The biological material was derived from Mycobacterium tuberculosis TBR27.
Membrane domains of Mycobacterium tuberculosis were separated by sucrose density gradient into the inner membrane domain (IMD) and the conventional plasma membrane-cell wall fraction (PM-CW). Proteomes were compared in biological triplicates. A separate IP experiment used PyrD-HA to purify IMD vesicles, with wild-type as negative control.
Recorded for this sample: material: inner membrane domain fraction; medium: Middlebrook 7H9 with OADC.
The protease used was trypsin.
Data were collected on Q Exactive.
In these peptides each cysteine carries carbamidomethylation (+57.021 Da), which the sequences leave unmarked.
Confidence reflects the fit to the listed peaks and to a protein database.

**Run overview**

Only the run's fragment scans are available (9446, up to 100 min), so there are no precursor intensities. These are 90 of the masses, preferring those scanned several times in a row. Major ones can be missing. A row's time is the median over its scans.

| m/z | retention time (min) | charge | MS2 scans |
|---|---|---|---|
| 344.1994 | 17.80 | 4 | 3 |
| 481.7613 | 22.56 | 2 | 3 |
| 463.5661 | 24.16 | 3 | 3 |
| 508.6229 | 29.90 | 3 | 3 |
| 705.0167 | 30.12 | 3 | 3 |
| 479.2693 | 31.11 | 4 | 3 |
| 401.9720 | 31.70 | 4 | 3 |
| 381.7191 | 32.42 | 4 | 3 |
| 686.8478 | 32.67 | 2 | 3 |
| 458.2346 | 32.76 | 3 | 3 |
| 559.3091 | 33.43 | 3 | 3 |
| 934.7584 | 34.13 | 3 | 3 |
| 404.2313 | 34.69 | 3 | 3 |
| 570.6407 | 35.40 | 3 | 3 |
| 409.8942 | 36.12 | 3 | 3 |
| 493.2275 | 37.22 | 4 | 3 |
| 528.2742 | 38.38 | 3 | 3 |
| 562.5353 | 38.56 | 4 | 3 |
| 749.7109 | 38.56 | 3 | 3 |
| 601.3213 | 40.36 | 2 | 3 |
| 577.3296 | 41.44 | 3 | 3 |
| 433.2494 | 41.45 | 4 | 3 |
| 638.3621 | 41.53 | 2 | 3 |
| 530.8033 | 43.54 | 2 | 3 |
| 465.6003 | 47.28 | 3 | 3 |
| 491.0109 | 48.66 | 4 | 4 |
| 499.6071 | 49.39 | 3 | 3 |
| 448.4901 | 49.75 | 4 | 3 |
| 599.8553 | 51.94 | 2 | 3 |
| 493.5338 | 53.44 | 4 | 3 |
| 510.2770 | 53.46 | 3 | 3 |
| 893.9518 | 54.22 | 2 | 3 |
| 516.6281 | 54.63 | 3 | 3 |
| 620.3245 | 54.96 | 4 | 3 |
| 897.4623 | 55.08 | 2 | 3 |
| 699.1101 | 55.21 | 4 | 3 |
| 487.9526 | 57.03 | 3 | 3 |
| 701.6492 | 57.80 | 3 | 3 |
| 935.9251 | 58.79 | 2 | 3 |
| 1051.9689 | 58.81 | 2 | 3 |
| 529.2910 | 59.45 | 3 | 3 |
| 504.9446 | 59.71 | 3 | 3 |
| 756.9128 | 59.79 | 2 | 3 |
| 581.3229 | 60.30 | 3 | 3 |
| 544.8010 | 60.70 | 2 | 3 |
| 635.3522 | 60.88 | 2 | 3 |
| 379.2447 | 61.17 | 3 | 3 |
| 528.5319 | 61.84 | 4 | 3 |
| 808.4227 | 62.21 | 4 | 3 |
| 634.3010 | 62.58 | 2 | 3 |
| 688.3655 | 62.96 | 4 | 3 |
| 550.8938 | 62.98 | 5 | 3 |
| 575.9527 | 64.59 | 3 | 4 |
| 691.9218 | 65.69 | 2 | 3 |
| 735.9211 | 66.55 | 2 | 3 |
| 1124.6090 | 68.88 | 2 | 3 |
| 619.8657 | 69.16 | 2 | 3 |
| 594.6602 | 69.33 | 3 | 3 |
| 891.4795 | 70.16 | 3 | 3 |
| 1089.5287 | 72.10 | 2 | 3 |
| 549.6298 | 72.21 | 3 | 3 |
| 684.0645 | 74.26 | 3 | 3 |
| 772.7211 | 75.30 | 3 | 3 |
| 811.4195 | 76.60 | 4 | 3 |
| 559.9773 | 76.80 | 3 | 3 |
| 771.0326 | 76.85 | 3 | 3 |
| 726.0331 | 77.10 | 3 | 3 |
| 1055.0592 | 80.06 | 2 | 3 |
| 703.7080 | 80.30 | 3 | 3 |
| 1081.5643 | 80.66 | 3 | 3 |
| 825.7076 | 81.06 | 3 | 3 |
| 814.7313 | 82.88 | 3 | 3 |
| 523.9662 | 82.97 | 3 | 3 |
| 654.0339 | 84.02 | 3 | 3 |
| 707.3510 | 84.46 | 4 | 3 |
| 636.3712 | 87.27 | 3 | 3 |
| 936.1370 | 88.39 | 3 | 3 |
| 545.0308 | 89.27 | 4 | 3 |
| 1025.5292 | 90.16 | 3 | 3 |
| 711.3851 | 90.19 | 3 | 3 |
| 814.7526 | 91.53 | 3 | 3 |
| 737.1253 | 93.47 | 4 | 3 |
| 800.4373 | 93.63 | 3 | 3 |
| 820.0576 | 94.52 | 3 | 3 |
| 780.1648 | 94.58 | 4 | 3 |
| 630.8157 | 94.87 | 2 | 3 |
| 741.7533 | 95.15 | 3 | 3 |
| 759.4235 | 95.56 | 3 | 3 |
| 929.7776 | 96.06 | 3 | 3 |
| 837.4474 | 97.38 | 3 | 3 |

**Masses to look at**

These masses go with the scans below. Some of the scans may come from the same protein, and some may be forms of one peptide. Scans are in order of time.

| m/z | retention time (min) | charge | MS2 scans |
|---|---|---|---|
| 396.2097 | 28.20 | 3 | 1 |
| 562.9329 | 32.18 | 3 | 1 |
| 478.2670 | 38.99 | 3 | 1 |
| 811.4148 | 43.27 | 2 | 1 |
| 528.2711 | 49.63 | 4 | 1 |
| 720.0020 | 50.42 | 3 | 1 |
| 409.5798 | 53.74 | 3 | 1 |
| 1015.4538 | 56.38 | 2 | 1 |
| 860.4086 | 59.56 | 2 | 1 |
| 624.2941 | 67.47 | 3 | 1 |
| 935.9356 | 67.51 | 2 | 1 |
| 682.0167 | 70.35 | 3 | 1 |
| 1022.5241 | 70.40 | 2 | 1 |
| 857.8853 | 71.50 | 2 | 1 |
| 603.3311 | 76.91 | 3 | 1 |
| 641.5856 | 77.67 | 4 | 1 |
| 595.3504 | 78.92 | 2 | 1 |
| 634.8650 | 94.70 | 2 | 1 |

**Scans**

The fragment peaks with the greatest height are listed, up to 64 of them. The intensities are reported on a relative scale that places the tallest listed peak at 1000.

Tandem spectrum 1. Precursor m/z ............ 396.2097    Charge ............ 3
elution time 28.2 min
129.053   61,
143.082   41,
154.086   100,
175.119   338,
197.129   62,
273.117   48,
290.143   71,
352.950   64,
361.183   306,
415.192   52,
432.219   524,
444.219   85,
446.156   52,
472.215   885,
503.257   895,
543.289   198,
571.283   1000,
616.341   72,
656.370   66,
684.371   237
Peaks accounted for: y(1) 175.119, y(2) 290.143, y(3) 361.183, y(4) 432.219, y(5) 503.257, y(6) 616.341, b(4) 472.215, b(5) 571.283, b(6) 684.371, y(2)-NH3 273.117, y(4)-NH3 415.192, a(4) 444.219, a(5) 543.289, a(6) 656.370, int(AA) 143.082
Possible sequences:
1. DRAEVIAAADR (confidence 0.99)
Source protein: Hypothetical alanine and arginine rich protein (ERS027659_02671, A0A655A920)

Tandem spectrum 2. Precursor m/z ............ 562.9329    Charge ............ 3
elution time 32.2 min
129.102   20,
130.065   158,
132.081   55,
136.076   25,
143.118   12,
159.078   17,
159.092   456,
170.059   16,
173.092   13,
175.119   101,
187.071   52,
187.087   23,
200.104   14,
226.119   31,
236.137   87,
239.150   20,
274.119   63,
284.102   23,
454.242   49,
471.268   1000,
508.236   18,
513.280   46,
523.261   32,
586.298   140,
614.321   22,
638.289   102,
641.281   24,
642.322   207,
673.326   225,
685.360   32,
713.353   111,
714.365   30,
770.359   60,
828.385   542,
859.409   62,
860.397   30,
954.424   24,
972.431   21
Peaks accounted for: y(1) 175.119, y(4) 471.268, y(4)++ 236.137, y(5) 586.298, y(6) 673.326, y(7) 859.409, b(5) 513.280, b(6) 642.322, b(7) 713.353, b(8) 828.385, y(4)-NH3 454.242, b(2)-NH3 239.150, a(6) 614.321, a(7) 685.360, int(GE-CO) 159.078, int(GE) 187.071, int(QA) 200.104, int(PQ) 226.119, int(WS) 274.119, W immonium 159.092, b(7) 13C 714.365
Possible sequences:
1. VREAGEADWSDPQAR (confidence 0.99)
Source protein: Hypothetical alanine and arginine rich protein (ERS027659_02671, A0A655A920)

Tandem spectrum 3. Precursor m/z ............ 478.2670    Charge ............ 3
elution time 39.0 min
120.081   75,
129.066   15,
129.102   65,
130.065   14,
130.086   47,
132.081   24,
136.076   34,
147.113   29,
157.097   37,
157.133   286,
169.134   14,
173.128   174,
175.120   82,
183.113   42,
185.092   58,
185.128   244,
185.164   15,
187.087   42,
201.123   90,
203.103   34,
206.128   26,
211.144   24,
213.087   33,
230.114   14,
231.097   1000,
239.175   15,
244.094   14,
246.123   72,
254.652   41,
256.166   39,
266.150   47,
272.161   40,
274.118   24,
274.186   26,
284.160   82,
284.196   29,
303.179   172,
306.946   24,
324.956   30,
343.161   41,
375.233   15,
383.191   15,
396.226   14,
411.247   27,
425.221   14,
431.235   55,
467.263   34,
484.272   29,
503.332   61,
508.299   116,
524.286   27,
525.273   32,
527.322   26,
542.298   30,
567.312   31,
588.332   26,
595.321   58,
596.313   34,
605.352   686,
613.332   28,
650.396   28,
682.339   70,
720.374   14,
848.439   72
Peaks accounted for: y(1) 175.120, y(2) 274.186, y(3) 411.247, y(3)++ 206.128, y(4) 508.299, y(4)++ 254.652, y(5) 605.352, y(5)++ 303.179, y(6) 720.374, y(8) 848.439, b(2) 185.128, b(3) 284.196, y(5)-NH3 588.332, a(2) 157.133, int(GAD) 244.094, int(VGAD) 343.161, int(PPHV) 431.235
Possible sequences:
1. ALVTTVGADPPHVR (confidence 0.99)
Source protein: RecBCD enzyme subunit RecC (recC, P9WIQ5)

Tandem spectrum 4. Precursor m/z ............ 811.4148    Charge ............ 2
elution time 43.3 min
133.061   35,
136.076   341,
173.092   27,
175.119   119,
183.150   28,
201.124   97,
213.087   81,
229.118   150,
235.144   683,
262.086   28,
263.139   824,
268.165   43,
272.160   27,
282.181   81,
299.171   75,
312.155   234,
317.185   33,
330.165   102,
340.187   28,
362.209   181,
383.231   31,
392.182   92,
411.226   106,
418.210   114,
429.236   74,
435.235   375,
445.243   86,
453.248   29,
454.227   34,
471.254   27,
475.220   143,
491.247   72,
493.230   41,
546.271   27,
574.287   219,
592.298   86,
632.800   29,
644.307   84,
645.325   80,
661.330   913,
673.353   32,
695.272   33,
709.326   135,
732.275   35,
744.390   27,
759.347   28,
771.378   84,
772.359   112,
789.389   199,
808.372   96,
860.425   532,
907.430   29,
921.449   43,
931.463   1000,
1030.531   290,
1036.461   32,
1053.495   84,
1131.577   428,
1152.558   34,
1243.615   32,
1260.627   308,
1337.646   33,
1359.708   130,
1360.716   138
Peaks accounted for: y(1) 175.119, y(3) 435.235, y(5) 661.330, y(6) 789.389, y(7) 860.425, y(8) 931.463, y(9) 1030.531, y(10) 1131.577, y(11) 1260.627, b(2) 263.139, b(3) 362.209, b(4) 491.247, b(5) 592.298, y(3)-NH3 418.210, y(4)-H2O 546.271, y(5)-NH3 644.307, y(6)-H2O 771.378, y(6)-NH3 772.359, b(5)-H2O 574.287, b(6)-H2O 673.353, b(7)-H2O 744.390, a(2) 235.144, int(TV) 201.124, int(VE) 229.118, int(TVA) 272.160, int(VET-H2O) 312.155, int(VET) 330.165, int(YVE) 392.182, int(VETV) 429.236, int(YVET) 493.230, Y immonium 136.076
Possible sequences:
1. VYVETVAAQPEPYR (confidence 0.99)
Source protein: Uncharacterized HTH-type transcriptional regulator Rv0472c (Rv0472c, P9WMD9)

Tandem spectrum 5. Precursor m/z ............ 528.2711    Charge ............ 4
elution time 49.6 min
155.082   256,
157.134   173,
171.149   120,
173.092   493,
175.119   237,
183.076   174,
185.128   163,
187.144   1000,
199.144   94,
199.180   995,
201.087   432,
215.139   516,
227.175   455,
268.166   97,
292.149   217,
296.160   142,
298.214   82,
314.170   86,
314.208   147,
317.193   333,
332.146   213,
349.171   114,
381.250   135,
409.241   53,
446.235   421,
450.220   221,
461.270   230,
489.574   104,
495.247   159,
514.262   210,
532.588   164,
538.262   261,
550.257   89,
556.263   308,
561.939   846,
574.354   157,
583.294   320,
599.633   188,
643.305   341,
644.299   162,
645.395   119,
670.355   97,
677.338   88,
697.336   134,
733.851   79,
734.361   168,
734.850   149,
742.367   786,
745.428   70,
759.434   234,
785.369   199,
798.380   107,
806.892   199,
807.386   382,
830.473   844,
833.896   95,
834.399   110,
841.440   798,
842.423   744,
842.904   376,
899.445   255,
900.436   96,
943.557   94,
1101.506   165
Peaks accounted for: y(1) 175.119, y(3) 317.193, y(4) 446.235, y(5) 583.294, y(5)++ 292.149, y(6) 697.336, y(6)++ 349.171, y(7) 798.380, y(8) 899.445, y(8)++ 450.220, y(13)++ 742.367, y(13)+++ 495.247, y(14)++ 806.892, y(14)+++ 538.262, y(15)+++ 561.939, y(16)+++ 599.633, b(2) 201.087, b(3) 314.170, y(13)-NH3++ 733.851, y(15)-NH3++ 833.896, b(2)-H2O 183.076, b(3)-H2O 296.160, b(4)-H2O 409.241, a(2) 173.092, int(AL-CO) 157.134, int(AL) 185.128, int(LL-CO) 199.180, int(LL) 227.175, int(ALL) 298.214, int(ERLD) 514.262, y(14)++ 13C 807.386, y(15)-NH3++ 13C 834.399, y(8) 13C 900.436
Possible sequences:
1. EALLAEAERLDTTNHEAAR (confidence 0.90)
Source protein: Hypothetical alanine and arginine rich protein (ERS027659_02671, A0A655A920)

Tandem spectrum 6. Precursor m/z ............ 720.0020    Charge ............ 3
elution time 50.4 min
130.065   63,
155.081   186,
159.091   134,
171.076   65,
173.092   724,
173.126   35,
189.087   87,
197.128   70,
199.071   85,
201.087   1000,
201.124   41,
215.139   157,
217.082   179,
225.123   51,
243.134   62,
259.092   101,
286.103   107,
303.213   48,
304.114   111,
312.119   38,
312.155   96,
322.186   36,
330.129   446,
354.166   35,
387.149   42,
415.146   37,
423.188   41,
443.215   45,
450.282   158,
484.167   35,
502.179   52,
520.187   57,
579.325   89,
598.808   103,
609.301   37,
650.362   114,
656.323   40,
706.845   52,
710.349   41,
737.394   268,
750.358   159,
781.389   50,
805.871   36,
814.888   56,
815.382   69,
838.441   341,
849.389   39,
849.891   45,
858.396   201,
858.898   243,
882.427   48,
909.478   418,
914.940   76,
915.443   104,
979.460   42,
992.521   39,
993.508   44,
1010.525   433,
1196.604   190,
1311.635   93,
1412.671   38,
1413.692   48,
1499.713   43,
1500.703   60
Peaks accounted for: y(2) 303.213, y(3) 450.282, y(4) 579.325, y(5) 650.362, y(6) 737.394, y(7) 838.441, y(8) 909.478, y(9) 1010.525, y(10) 1196.604, y(10)++ 598.808, y(11) 1311.635, y(11)++ 656.323, y(12) 1412.671, y(12)++ 706.845, y(13) 1499.713, y(13)++ 750.358, y(14)++ 814.888, y(15)++ 858.396, y(16)++ 914.940, y(17)++ 979.460, b(2) 201.087, b(3) 330.129, b(4) 443.215, y(9)-H2O 992.521, y(9)-NH3 993.508, y(14)-H2O++ 805.871, y(15)-H2O++ 849.389, y(15)-NH3++ 849.891, b(3)-H2O 312.119, a(2) 173.092, int(ST-H2O) 171.076, int(LS-CO) 173.126, int(ST) 189.087, int(SE-H2O) 199.071, int(LS) 201.124, int(EL-CO) 215.139, int(SE) 217.082, int(EL-H2O) 225.123, int(EL) 243.134, int(EE) 259.092, int(SES-H2O) 286.103, int(SES) 304.114, W immonium 159.091, y(14)++ 13C 815.382, y(15)++ 13C 858.898, y(16)++ 13C 915.443, y(12) 13C 1413.692, y(13) 13C 1500.703
Possible sequences:
1. AEELSESTDWTATSAEFRK (confidence 0.99)
Source protein: Hypothetical alanine and arginine rich protein (ERS027659_02671, A0A655A920)

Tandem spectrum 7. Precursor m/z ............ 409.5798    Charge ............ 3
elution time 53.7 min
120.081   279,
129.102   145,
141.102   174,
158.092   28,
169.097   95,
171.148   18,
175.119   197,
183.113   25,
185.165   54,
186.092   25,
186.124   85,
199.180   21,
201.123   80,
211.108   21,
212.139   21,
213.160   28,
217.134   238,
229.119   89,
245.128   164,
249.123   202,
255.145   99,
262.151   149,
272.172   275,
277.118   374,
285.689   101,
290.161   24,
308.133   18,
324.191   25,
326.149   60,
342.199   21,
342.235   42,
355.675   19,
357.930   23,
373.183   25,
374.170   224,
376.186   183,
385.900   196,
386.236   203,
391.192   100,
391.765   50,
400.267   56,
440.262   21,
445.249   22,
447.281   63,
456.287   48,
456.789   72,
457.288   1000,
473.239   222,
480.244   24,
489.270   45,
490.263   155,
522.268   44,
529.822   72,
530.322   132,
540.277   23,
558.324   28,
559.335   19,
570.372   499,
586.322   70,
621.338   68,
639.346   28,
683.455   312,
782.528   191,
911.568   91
Peaks accounted for: y(1) 175.119, y(2) 272.172, y(3) 400.267, y(4) 457.288, y(5) 570.372, y(5)++ 285.689, y(6) 683.455, y(6)++ 342.235, y(7) 782.528, y(7)++ 391.765, y(8) 911.568, y(8)++ 456.287, y(9)++ 529.822, y(10)+++ 385.900, b(2) 169.097, y(1)-NH3 158.092, y(2)-NH3 255.145, y(4)-NH3 440.262, y(8)-H2O++ 447.281, b(6)-H2O 639.346, a(2) 141.102, int(VL-CO) 185.165, int(GK) 186.124, int(EV-CO) 201.123, int(EV-H2O) 211.108, int(VL) 213.160, int(PF-CO) 217.134, int(EV) 229.119, int(PF) 245.128, int(FE-CO) 249.123, int(FE) 277.118, int(EVL-H2O) 324.191, int(EVL) 342.199, int(PFE) 374.170, int(FEV) 376.186, int(PFEV) 473.239, int(FEVL) 489.270, int(PFEVL) 586.322, F immonium 120.081, y(10)+++ 13C 386.236
Possible sequences:
1. APFEVLLGKPR (confidence 0.99)
Source protein: RecBCD enzyme subunit RecC (recC, P9WIQ5)

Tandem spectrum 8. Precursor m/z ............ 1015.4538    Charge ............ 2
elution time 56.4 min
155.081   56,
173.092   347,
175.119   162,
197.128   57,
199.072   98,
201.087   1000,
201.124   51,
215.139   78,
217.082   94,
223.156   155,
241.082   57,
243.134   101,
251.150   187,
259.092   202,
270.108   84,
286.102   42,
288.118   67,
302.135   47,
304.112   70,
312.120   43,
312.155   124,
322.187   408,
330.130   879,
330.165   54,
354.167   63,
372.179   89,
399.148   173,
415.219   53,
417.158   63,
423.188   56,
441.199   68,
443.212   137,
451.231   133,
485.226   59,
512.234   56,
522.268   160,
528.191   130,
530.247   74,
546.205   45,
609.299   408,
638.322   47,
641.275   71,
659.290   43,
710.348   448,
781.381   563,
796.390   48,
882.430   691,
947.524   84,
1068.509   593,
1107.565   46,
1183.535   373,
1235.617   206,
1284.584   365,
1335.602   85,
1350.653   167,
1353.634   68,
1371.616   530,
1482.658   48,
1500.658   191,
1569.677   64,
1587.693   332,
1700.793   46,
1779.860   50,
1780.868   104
Against scan 6, this peptide measures about 128.09 Da lighter. Recurring here: scan 6's b(2), b(3) and b(4). Shifted by that mass: that scan's y(2) to 175.119 (y(1) here), y(3) to 322.187 (y(2) here), y(4) to 451.231 (y(3) here), y(5) to 522.268 (y(4) here), y(6) to 609.299 (y(5) here).
Peaks accounted for: y(1) 175.119, y(2) 322.187, y(3) 451.231, y(4) 522.268, y(5) 609.299, y(6) 710.348, y(7) 781.381, y(8) 882.430, y(9) 1068.509, y(10) 1183.535, y(11) 1284.584, y(12) 1371.616, y(13) 1500.658, y(14) 1587.693, b(2) 201.087, b(3) 330.130, b(4) 443.212, b(5) 530.247, b(6) 659.290, y(13)-H2O 1482.658, y(14)-H2O 1569.677, b(3)-H2O 312.120, b(5)-H2O 512.234, b(6)-H2O 641.275, a(2) 173.092, a(3) 302.135, a(4) 415.219, int(SE-H2O) 199.072, int(LS) 201.124, int(EL-CO) 215.139, int(SE) 217.082, int(EE-H2O) 241.082, int(EL) 243.134, int(EE) 259.092, int(SAE-H2O) 270.108, int(SES-H2O) 286.102, int(SAE) 288.118, int(SES) 304.112, int(ELS-H2O) 312.155, int(ELS) 330.165, int(EEL-H2O) 354.167, int(EEL) 372.179
Possible sequences:
1. AEELSESTDWTATSAEFR (confidence 0.99)
Source protein: Hypothetical alanine and arginine rich protein (ERS027659_02671, A0A655A920)
Likely also present: HLSETLNGACPIVASFGTR, 2+, precursor 1015.51. Ions: b(2) 251.150, y(6) 638.322, y(9) 947.524, y(10) 1107.565, y(12) 1235.617, y(17) 1779.860

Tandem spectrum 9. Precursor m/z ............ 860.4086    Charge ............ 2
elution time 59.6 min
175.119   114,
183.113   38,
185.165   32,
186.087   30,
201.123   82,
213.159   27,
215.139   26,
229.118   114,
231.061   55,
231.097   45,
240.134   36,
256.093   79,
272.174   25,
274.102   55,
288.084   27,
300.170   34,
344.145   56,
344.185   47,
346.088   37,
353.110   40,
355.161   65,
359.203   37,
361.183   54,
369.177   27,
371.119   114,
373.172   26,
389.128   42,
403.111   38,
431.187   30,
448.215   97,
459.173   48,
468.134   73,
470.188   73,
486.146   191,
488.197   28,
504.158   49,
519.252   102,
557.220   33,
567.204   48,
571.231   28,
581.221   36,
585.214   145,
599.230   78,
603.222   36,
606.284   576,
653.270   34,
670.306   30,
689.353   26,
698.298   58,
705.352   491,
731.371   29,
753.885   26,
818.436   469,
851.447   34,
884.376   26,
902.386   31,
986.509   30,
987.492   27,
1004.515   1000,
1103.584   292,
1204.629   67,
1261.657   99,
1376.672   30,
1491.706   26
Peaks accounted for: y(1) 175.119, y(3) 361.183, y(4) 448.215, y(5) 519.252, y(6) 606.284, y(7) 705.352, y(8) 818.436, y(9) 1004.515, y(10) 1103.584, y(11) 1204.629, y(12) 1261.657, y(13) 1376.672, y(14) 1491.706, b(2) 229.118, b(3) 344.145, b(4) 459.173, b(8) 902.386, y(4)-NH3 431.187, y(9)-H2O 986.509, y(9)-NH3 987.492, b(6)-H2O 599.230, b(7)-H2O 698.298, b(8)-H2O 884.376, a(2) 201.123, int(LV-CO) 185.165, int(LV) 213.159, int(DD) 231.061, int(DGT-H2O) 256.093, int(WL-CO) 272.174, int(DGT) 274.102, int(DDG) 288.084, int(WL) 300.170, int(DDD) 346.088, int(DGTV) 373.172, int(DDGT) 389.128, int(DDDG) 403.111
Possible sequences:
1. IDDDGTVWLVSASGER (confidence 0.99)
Source protein: Hypothetical alanine and arginine rich protein (ERS027659_02671, A0A655A920)

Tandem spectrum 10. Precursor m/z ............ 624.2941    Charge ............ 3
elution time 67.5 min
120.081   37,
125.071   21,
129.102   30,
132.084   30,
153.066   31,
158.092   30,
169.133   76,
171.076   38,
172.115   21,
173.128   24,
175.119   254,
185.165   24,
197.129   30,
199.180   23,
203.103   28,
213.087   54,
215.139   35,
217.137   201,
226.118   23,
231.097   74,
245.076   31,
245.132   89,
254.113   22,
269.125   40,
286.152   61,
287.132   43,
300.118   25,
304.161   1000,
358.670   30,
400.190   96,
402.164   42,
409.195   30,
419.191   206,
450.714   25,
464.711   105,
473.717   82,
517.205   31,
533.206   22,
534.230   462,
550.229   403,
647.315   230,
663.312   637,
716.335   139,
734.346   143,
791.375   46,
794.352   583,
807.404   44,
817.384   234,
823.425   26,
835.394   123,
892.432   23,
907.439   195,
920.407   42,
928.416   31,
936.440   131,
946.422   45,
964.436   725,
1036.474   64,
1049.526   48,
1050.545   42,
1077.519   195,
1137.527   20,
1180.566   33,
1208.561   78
Peaks accounted for: y(1) 175.119, y(2) 304.161, y(4) 550.229, y(5) 663.312, y(6) 794.352, y(7) 907.439, y(8) 1036.474, y(9) 1137.527, b(4) 534.230, b(5) 647.315, b(6) 734.346, b(7) 835.394, b(8) 964.436, b(9) 1077.519, b(10) 1208.561, y(1)-NH3 158.092, y(2)-H2O 286.152, y(2)-NH3 287.132, y(4)-NH3 533.206, b(4)-NH3 517.205, b(6)-H2O 716.335, b(6)-H2O++ 358.670, b(7)-H2O 817.384, b(7)-H2O++ 409.195, b(8)-H2O 946.422, b(8)-H2O++ 473.717, a(7) 807.404, a(8) 936.440, a(9) 1049.526, a(10) 1180.566, int(TE-CO) 203.103, int(TE-H2O) 213.087, int(IM-CO) 217.137, int(TE) 231.097, int(DE) 245.076, int(IM) 245.132, F immonium 120.081, a(9) 13C 1050.545
Possible sequences:
1. RFDDLSTEIMLMDER (confidence 0.99)
Source protein: Hypothetical alanine and arginine rich protein (ERS027659_02671, A0A655A920)

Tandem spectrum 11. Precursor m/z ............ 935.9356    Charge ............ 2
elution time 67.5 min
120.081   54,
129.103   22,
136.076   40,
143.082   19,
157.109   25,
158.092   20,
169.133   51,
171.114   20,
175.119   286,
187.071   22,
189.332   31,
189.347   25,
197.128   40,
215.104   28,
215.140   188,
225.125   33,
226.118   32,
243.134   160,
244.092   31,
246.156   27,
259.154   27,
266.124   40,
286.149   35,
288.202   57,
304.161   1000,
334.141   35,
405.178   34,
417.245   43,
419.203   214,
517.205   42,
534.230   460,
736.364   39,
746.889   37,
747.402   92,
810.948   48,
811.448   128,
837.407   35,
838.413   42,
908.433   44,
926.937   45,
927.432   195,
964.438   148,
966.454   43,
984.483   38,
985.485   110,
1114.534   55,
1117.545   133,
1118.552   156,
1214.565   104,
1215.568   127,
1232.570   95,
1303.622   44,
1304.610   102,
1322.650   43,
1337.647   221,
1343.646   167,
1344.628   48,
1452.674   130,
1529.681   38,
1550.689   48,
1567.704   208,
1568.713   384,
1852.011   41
The same neutral mass as scan 10, in a different charge state and at about the same time. Shared peaks include that scan's b(4), b(8), y(1) and y(2).
Peaks accounted for: y(1) 175.119, y(2) 304.161, y(11) 1337.647, b(3) 419.203, b(4) 534.230, b(8) 964.438, b(12) 1452.674, b(13) 1567.704, y(1)-H2O 157.109, y(1)-NH3 158.092, y(2)-H2O 286.149, b(4)-NH3 517.205, b(11)-NH3 1304.610, b(13)-NH3 1550.689, prec-H2O++ 926.937, prec-NH3++ 927.432, int(EI-CO) 215.140, int(EI-H2O) 225.125, int(EI) 243.134, F immonium 120.081, b(13) 13C 1568.713
Possible sequences:
1. RFDDLSTEIMLMDER (confidence 0.90)
Source protein: Hypothetical alanine and arginine rich protein (ERS027659_02671, A0A655A920)

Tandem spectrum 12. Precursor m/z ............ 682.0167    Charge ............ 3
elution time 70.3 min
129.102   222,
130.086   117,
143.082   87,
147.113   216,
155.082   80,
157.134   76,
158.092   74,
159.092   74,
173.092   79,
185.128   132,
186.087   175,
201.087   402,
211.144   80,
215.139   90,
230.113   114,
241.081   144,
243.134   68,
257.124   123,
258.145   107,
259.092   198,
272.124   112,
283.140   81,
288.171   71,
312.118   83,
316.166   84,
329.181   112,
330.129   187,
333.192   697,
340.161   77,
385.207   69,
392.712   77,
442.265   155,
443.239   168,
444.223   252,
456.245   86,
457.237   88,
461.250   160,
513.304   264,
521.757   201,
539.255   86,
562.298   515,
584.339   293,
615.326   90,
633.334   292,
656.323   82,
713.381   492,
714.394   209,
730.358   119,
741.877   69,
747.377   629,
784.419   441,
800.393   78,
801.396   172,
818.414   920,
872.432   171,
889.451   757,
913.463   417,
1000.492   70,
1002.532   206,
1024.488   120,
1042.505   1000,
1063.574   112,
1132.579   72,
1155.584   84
Peaks accounted for: y(1) 147.113, y(2) 333.192, y(3) 461.250, y(4) 562.298, y(5) 633.334, y(6) 747.377, y(7) 818.414, y(8) 889.451, y(9) 1002.532, b(2) 258.145, b(3) 329.181, b(4) 442.265, b(5) 513.304, b(6) 584.339, b(7) 713.381, b(8) 784.419, b(8)++ 392.712, b(9) 913.463, b(9)++ 457.237, b(10) 1042.505, b(10)++ 521.757, b(11) 1155.584, b(15)++ 741.877, y(1)-H2O 129.102, y(1)-NH3 130.086, y(2)-NH3 316.166, y(3)-H2O 443.239, y(3)-NH3 444.223, y(5)-H2O 615.326, y(6)-NH3 730.358, y(8)-NH3 872.432, b(10)-H2O 1024.488, int(AA) 143.082, int(AT-H2O) 155.082, int(AL-CO) 157.134, int(AN-CO) 158.092, int(AT) 173.092, int(AL) 185.128, int(AN) 186.087, int(EA) 201.087, int(EL-CO) 215.139, int(TQ) 230.113, int(EE-H2O) 241.081, int(EL) 243.134, int(AAN) 257.124, int(EE) 259.092, int(AAE) 272.124, int(EAE-H2O) 312.118, int(EAE) 330.129, int(EALA) 385.207, W immonium 159.092, b(7) 13C 714.394
Possible sequences:
1. KEALAAEAEELAANATQWK (confidence 0.99)
Source protein: Hypothetical alanine and arginine rich protein (ERS027659_02671, A0A655A920)

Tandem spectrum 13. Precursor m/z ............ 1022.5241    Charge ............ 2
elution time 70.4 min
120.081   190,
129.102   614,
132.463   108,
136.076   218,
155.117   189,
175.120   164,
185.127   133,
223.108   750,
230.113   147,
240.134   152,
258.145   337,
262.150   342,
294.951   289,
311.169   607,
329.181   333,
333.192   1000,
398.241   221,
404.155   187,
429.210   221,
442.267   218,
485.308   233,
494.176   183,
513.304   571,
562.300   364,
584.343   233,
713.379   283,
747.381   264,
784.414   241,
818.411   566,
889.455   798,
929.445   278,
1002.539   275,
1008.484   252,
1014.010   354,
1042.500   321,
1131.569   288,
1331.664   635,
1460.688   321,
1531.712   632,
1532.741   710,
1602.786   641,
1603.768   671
The same neutral mass as scan 12, in a different charge state and at about the same time. Shared peaks include scan 12's b(8), b(10), y(2), y(4), y(6), y(7), y(8) and y(9).
Peaks accounted for: y(2) 333.192, y(4) 562.300, y(6) 747.381, y(7) 818.411, y(8) 889.455, y(9) 1002.539, y(10) 1131.569, y(12) 1331.664, y(13) 1460.688, y(15) 1602.786, b(2) 258.145, b(3) 329.181, b(4) 442.267, b(5) 513.304, b(6) 584.343, b(7) 713.379, b(8) 784.414, b(10) 1042.500, y(1)-H2O 129.102, b(2)-H2O 240.134, b(3)-H2O 311.169, a(5) 485.308, prec-NH3++ 1014.010, int(AL) 185.127, int(TQ) 230.113, y(15) 13C 1603.768
Possible sequences:
1. KEALAAEAEELAANATQWK (confidence 0.99)
Source protein: Hypothetical alanine and arginine rich protein (ERS027659_02671, A0A655A920)

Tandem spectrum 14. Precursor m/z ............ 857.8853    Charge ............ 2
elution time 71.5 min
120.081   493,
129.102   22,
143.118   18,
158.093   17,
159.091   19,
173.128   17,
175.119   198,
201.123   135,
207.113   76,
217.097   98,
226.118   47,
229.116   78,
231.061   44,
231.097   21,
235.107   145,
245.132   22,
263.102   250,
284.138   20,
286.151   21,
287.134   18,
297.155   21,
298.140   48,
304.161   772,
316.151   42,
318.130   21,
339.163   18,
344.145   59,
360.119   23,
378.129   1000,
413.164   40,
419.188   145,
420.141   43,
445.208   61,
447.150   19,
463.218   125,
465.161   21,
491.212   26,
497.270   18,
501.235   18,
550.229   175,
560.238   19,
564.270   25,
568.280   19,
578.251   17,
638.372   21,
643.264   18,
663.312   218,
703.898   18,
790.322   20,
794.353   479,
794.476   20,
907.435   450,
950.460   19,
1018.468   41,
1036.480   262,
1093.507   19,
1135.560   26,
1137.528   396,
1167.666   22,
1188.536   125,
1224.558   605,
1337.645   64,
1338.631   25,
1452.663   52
Compared with scan 11, this peptide measures about 156.10 Da lighter. Shared peaks include that scan's y(1), y(2) and y(11). Moved by the same mass: that scan's b(3) to 263.102 (b(2) here), b(4) to 378.129 (b(3) here).
Peaks accounted for: y(1) 175.119, y(2) 304.161, y(3) 419.188, y(4) 550.229, y(5) 663.312, y(6) 794.353, y(7) 907.435, y(8) 1036.480, y(9) 1137.528, y(10) 1224.558, y(11) 1337.645, y(12) 1452.663, b(2) 263.102, b(3) 378.129, b(4) 491.212, b(5) 578.251, y(1)-NH3 158.093, y(2)-H2O 286.151, y(2)-NH3 287.134, y(8)-H2O 1018.468, b(3)-H2O 360.119, b(5)-H2O 560.238, b(7)-H2O 790.322, a(2) 235.107, a(4) 463.218, int(LS-CO) 173.128, int(LS) 201.123, int(DL) 229.116, int(DD) 231.061, int(TE) 231.097, int(IM) 245.132, int(DLS-H2O) 298.140, int(DLS) 316.151, int(STE) 318.130, int(DDL) 344.145, F immonium 120.081, y(11) 13C 1338.631
Possible sequences:
1. FDDLSTEIMLMDER (confidence 0.99)
Source protein: Hypothetical alanine and arginine rich protein (ERS027659_02671, A0A655A920)

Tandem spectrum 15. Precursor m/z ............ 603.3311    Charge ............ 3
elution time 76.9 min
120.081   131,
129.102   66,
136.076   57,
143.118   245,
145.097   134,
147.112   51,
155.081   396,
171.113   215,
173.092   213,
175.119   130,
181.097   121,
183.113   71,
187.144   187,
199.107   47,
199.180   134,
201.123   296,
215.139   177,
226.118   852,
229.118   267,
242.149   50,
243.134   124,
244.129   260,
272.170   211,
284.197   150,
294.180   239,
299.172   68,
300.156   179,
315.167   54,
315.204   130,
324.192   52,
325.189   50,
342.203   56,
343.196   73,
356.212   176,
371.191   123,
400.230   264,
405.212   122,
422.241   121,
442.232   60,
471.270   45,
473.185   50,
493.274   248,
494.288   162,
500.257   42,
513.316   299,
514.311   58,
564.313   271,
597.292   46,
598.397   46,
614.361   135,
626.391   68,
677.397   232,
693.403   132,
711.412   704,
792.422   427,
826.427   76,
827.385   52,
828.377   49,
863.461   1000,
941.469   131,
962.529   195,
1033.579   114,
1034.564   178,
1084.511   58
Peaks accounted for: y(1) 175.119, y(2) 272.170, y(3) 400.230, y(4) 513.316, y(5) 614.361, y(6) 711.412, y(6)++ 356.212, y(8) 941.469, b(2) 229.118, b(3) 342.203, y(5)-NH3++ 299.172, y(6)-H2O 693.403, y(7)-NH3++ 405.212, b(3)-H2O 324.192, a(2) 201.123, int(LLG) 284.197, int(TLQ-H2O) 325.189, int(TLQ) 343.196, int(LEDD) 473.185, y(4) 13C 514.311
Possible sequences:
1. EVLLGLLEDDPTLQPR (confidence 0.99)
Source protein: RecBCD enzyme subunit RecC (recC, P9WIQ5)

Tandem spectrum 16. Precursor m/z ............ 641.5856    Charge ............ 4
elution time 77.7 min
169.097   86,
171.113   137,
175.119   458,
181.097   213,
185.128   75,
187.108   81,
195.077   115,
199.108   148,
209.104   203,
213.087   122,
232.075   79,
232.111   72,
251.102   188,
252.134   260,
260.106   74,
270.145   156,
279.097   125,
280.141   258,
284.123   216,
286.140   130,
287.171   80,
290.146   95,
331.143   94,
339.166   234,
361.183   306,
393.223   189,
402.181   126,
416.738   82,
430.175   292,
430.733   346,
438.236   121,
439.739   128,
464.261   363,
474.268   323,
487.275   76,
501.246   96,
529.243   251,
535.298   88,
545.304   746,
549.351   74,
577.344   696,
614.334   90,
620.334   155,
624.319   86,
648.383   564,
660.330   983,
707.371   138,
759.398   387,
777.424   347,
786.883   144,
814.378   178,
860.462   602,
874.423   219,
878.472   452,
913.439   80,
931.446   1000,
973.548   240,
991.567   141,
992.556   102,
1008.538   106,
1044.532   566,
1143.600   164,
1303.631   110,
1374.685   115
Peaks accounted for: y(1) 175.119, y(2) 290.146, y(3) 361.183, y(3)++ 181.097, y(4) 474.268, y(5) 545.304, y(6) 660.330, y(7) 759.398, y(8) 874.423, y(9) 931.446, y(10) 1044.532, y(11) 1143.600, y(12) 1303.631, y(15)++ 786.883, b(2) 209.104, b(3) 280.141, b(4) 393.223, b(5) 464.261, b(6) 577.344, b(7) 648.383, b(8) 777.424, b(9) 878.472, b(9)++ 439.739, y(9)-H2O 913.439, b(9)-H2O 860.462, b(9)-H2O++ 430.733, b(10)-H2O 973.548, b(10)-H2O++ 487.275, a(6) 549.351, int(LG) 171.113, int(AI) 185.128, int(PT) 199.108, int(AC) 232.075, int(CV-CO) 232.111, int(PTA-H2O) 252.134, int(CV) 260.106, int(PTA) 270.145, int(LGD) 286.140, int(ACV) 331.143, int(PTAC) 430.175, int(PTACV) 529.243
Possible sequences:
1. AHAIALAETLPTACVLGDVDALADR (confidence 0.99)
Source protein: Hypothetical alanine and arginine rich protein (ERS027659_02671, A0A655A920)

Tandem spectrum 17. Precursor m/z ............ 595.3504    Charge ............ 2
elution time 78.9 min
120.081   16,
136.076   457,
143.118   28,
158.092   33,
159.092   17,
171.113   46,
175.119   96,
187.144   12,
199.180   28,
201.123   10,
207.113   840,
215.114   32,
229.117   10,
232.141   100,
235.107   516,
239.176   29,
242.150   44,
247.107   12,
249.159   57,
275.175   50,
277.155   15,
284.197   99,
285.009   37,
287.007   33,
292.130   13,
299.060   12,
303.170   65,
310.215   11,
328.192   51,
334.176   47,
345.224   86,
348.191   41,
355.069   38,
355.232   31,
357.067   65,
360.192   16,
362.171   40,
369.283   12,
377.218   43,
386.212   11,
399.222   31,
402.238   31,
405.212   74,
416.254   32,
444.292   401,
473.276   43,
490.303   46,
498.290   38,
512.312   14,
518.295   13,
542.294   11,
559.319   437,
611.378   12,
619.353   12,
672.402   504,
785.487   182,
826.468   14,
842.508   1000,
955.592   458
Peaks accounted for: y(1) 175.119, y(2) 232.141, y(3) 345.224, y(4) 444.292, y(5) 559.319, y(6) 672.402, y(7) 785.487, y(8) 842.508, y(9) 955.592, b(2) 235.107, b(3) 348.191, b(4) 405.212, b(5) 518.295, y(1)-NH3 158.092, y(2)-NH3 215.114, y(5)-NH3 542.294, a(2) 207.113, a(4) 377.218, a(5) 490.303, int(LG-CO) 143.118, int(LG) 171.113, int(LD-CO) 201.123, int(LD) 229.117, int(YL-CO) 249.159, int(YL) 277.155, int(LGL) 284.197, int(YLG) 334.176, int(GLLD) 399.222, Y immonium 136.076
Possible sequences:
1. AYLGLLDVLGR (confidence 0.99)
Source protein: proline dehydrogenase (DSJ38_11310, A0ABD7H8M4)

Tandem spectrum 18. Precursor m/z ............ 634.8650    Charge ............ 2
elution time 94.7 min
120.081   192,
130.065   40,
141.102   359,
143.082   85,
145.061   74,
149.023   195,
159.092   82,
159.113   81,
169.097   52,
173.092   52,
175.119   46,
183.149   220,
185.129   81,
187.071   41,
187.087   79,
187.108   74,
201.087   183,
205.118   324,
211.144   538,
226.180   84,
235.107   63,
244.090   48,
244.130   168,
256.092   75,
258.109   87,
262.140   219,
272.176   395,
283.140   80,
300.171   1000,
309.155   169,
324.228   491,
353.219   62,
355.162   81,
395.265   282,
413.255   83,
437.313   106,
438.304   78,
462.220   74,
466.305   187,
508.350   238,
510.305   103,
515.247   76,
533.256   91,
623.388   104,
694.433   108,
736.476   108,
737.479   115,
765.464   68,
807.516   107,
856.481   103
Peaks accounted for: y(2) 205.118, y(3) 262.140, y(5) 462.220, y(6) 533.256, y(9) 856.481, b(2) 300.171, b(3) 413.255, b(4) 510.305, b(5) 623.388, b(6) 736.476, b(7) 807.516, y(2)-H2O 187.108, y(3)-H2O 244.130, y(6)-H2O 515.247, a(2) 272.176, int(AEG) 258.109, int(LPL) 324.228, int(PLLA) 395.265, int(LPLL) 437.313, int(PLLAA) 466.305, W immonium 159.092
Possible sequences:
1. LWLPLLAAEGSV (confidence 0.99)
Source protein: RecBCD enzyme subunit RecC (recC, P9WIQ5)

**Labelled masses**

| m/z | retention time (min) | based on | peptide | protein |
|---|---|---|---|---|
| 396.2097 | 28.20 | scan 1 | DRAEVIAAADR | Hypothetical alanine and arginine rich protein (A0A655A920) |
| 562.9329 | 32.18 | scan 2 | VREAGEADWSDPQAR | Hypothetical alanine and arginine rich protein (A0A655A920) |
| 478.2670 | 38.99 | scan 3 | ALVTTVGADPPHVR | recC |
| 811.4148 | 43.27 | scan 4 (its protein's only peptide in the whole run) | VYVETVAAQPEPYR | Rv0472c (rests on one peptide) |
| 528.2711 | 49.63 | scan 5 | EALLAEAERLDTTNHEAAR | Hypothetical alanine and arginine rich protein (A0A655A920) |
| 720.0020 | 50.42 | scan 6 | AEELSESTDWTATSAEFRK | Hypothetical alanine and arginine rich protein (A0A655A920) |
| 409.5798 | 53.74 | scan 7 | APFEVLLGKPR | recC |
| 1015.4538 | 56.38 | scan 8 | AEELSESTDWTATSAEFR | Hypothetical alanine and arginine rich protein (A0A655A920) |
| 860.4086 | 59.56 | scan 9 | IDDDGTVWLVSASGER | Hypothetical alanine and arginine rich protein (A0A655A920) |
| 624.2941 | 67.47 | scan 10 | RFDDLSTEIMLMDER | Hypothetical alanine and arginine rich protein (A0A655A920) |
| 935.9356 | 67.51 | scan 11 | RFDDLSTEIMLMDER | Hypothetical alanine and arginine rich protein (A0A655A920) |
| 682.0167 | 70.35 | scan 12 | KEALAAEAEELAANATQWK | Hypothetical alanine and arginine rich protein (A0A655A920) |
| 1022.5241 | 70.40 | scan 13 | KEALAAEAEELAANATQWK | Hypothetical alanine and arginine rich protein (A0A655A920) |
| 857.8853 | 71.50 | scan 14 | FDDLSTEIMLMDER | Hypothetical alanine and arginine rich protein (A0A655A920) |
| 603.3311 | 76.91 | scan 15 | EVLLGLLEDDPTLQPR | recC |
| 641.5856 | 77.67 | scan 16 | AHAIALAETLPTACVLGDVDALADR | Hypothetical alanine and arginine rich protein (A0A655A920) |
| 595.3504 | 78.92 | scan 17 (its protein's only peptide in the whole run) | AYLGLLDVLGR | proline dehydrogenase (A0ABD7H8M4) (rests on one peptide) |
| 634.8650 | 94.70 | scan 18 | LWLPLLAAEGSV | recC |

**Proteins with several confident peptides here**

- Scans 1, 2, 5, 6, 8, 9, 10, 11, 12, 13, 14 and 16: 10 peptides of Hypothetical alanine and arginine rich protein (ERS027659_02671, A0A655A920). These scans cover residues 72-87, 107-121, 134-158, 164-174, 188-206, 273-291, 344-362 and 397-411 of its 465 residues.
- Scans 3, 7, 15 and 18: 4 peptides of RecBCD enzyme subunit RecC (recC, P9WIQ5). These scans cover residues 181-194, 356-371, 1057-1067 and 1086-1097 of its 1097 residues.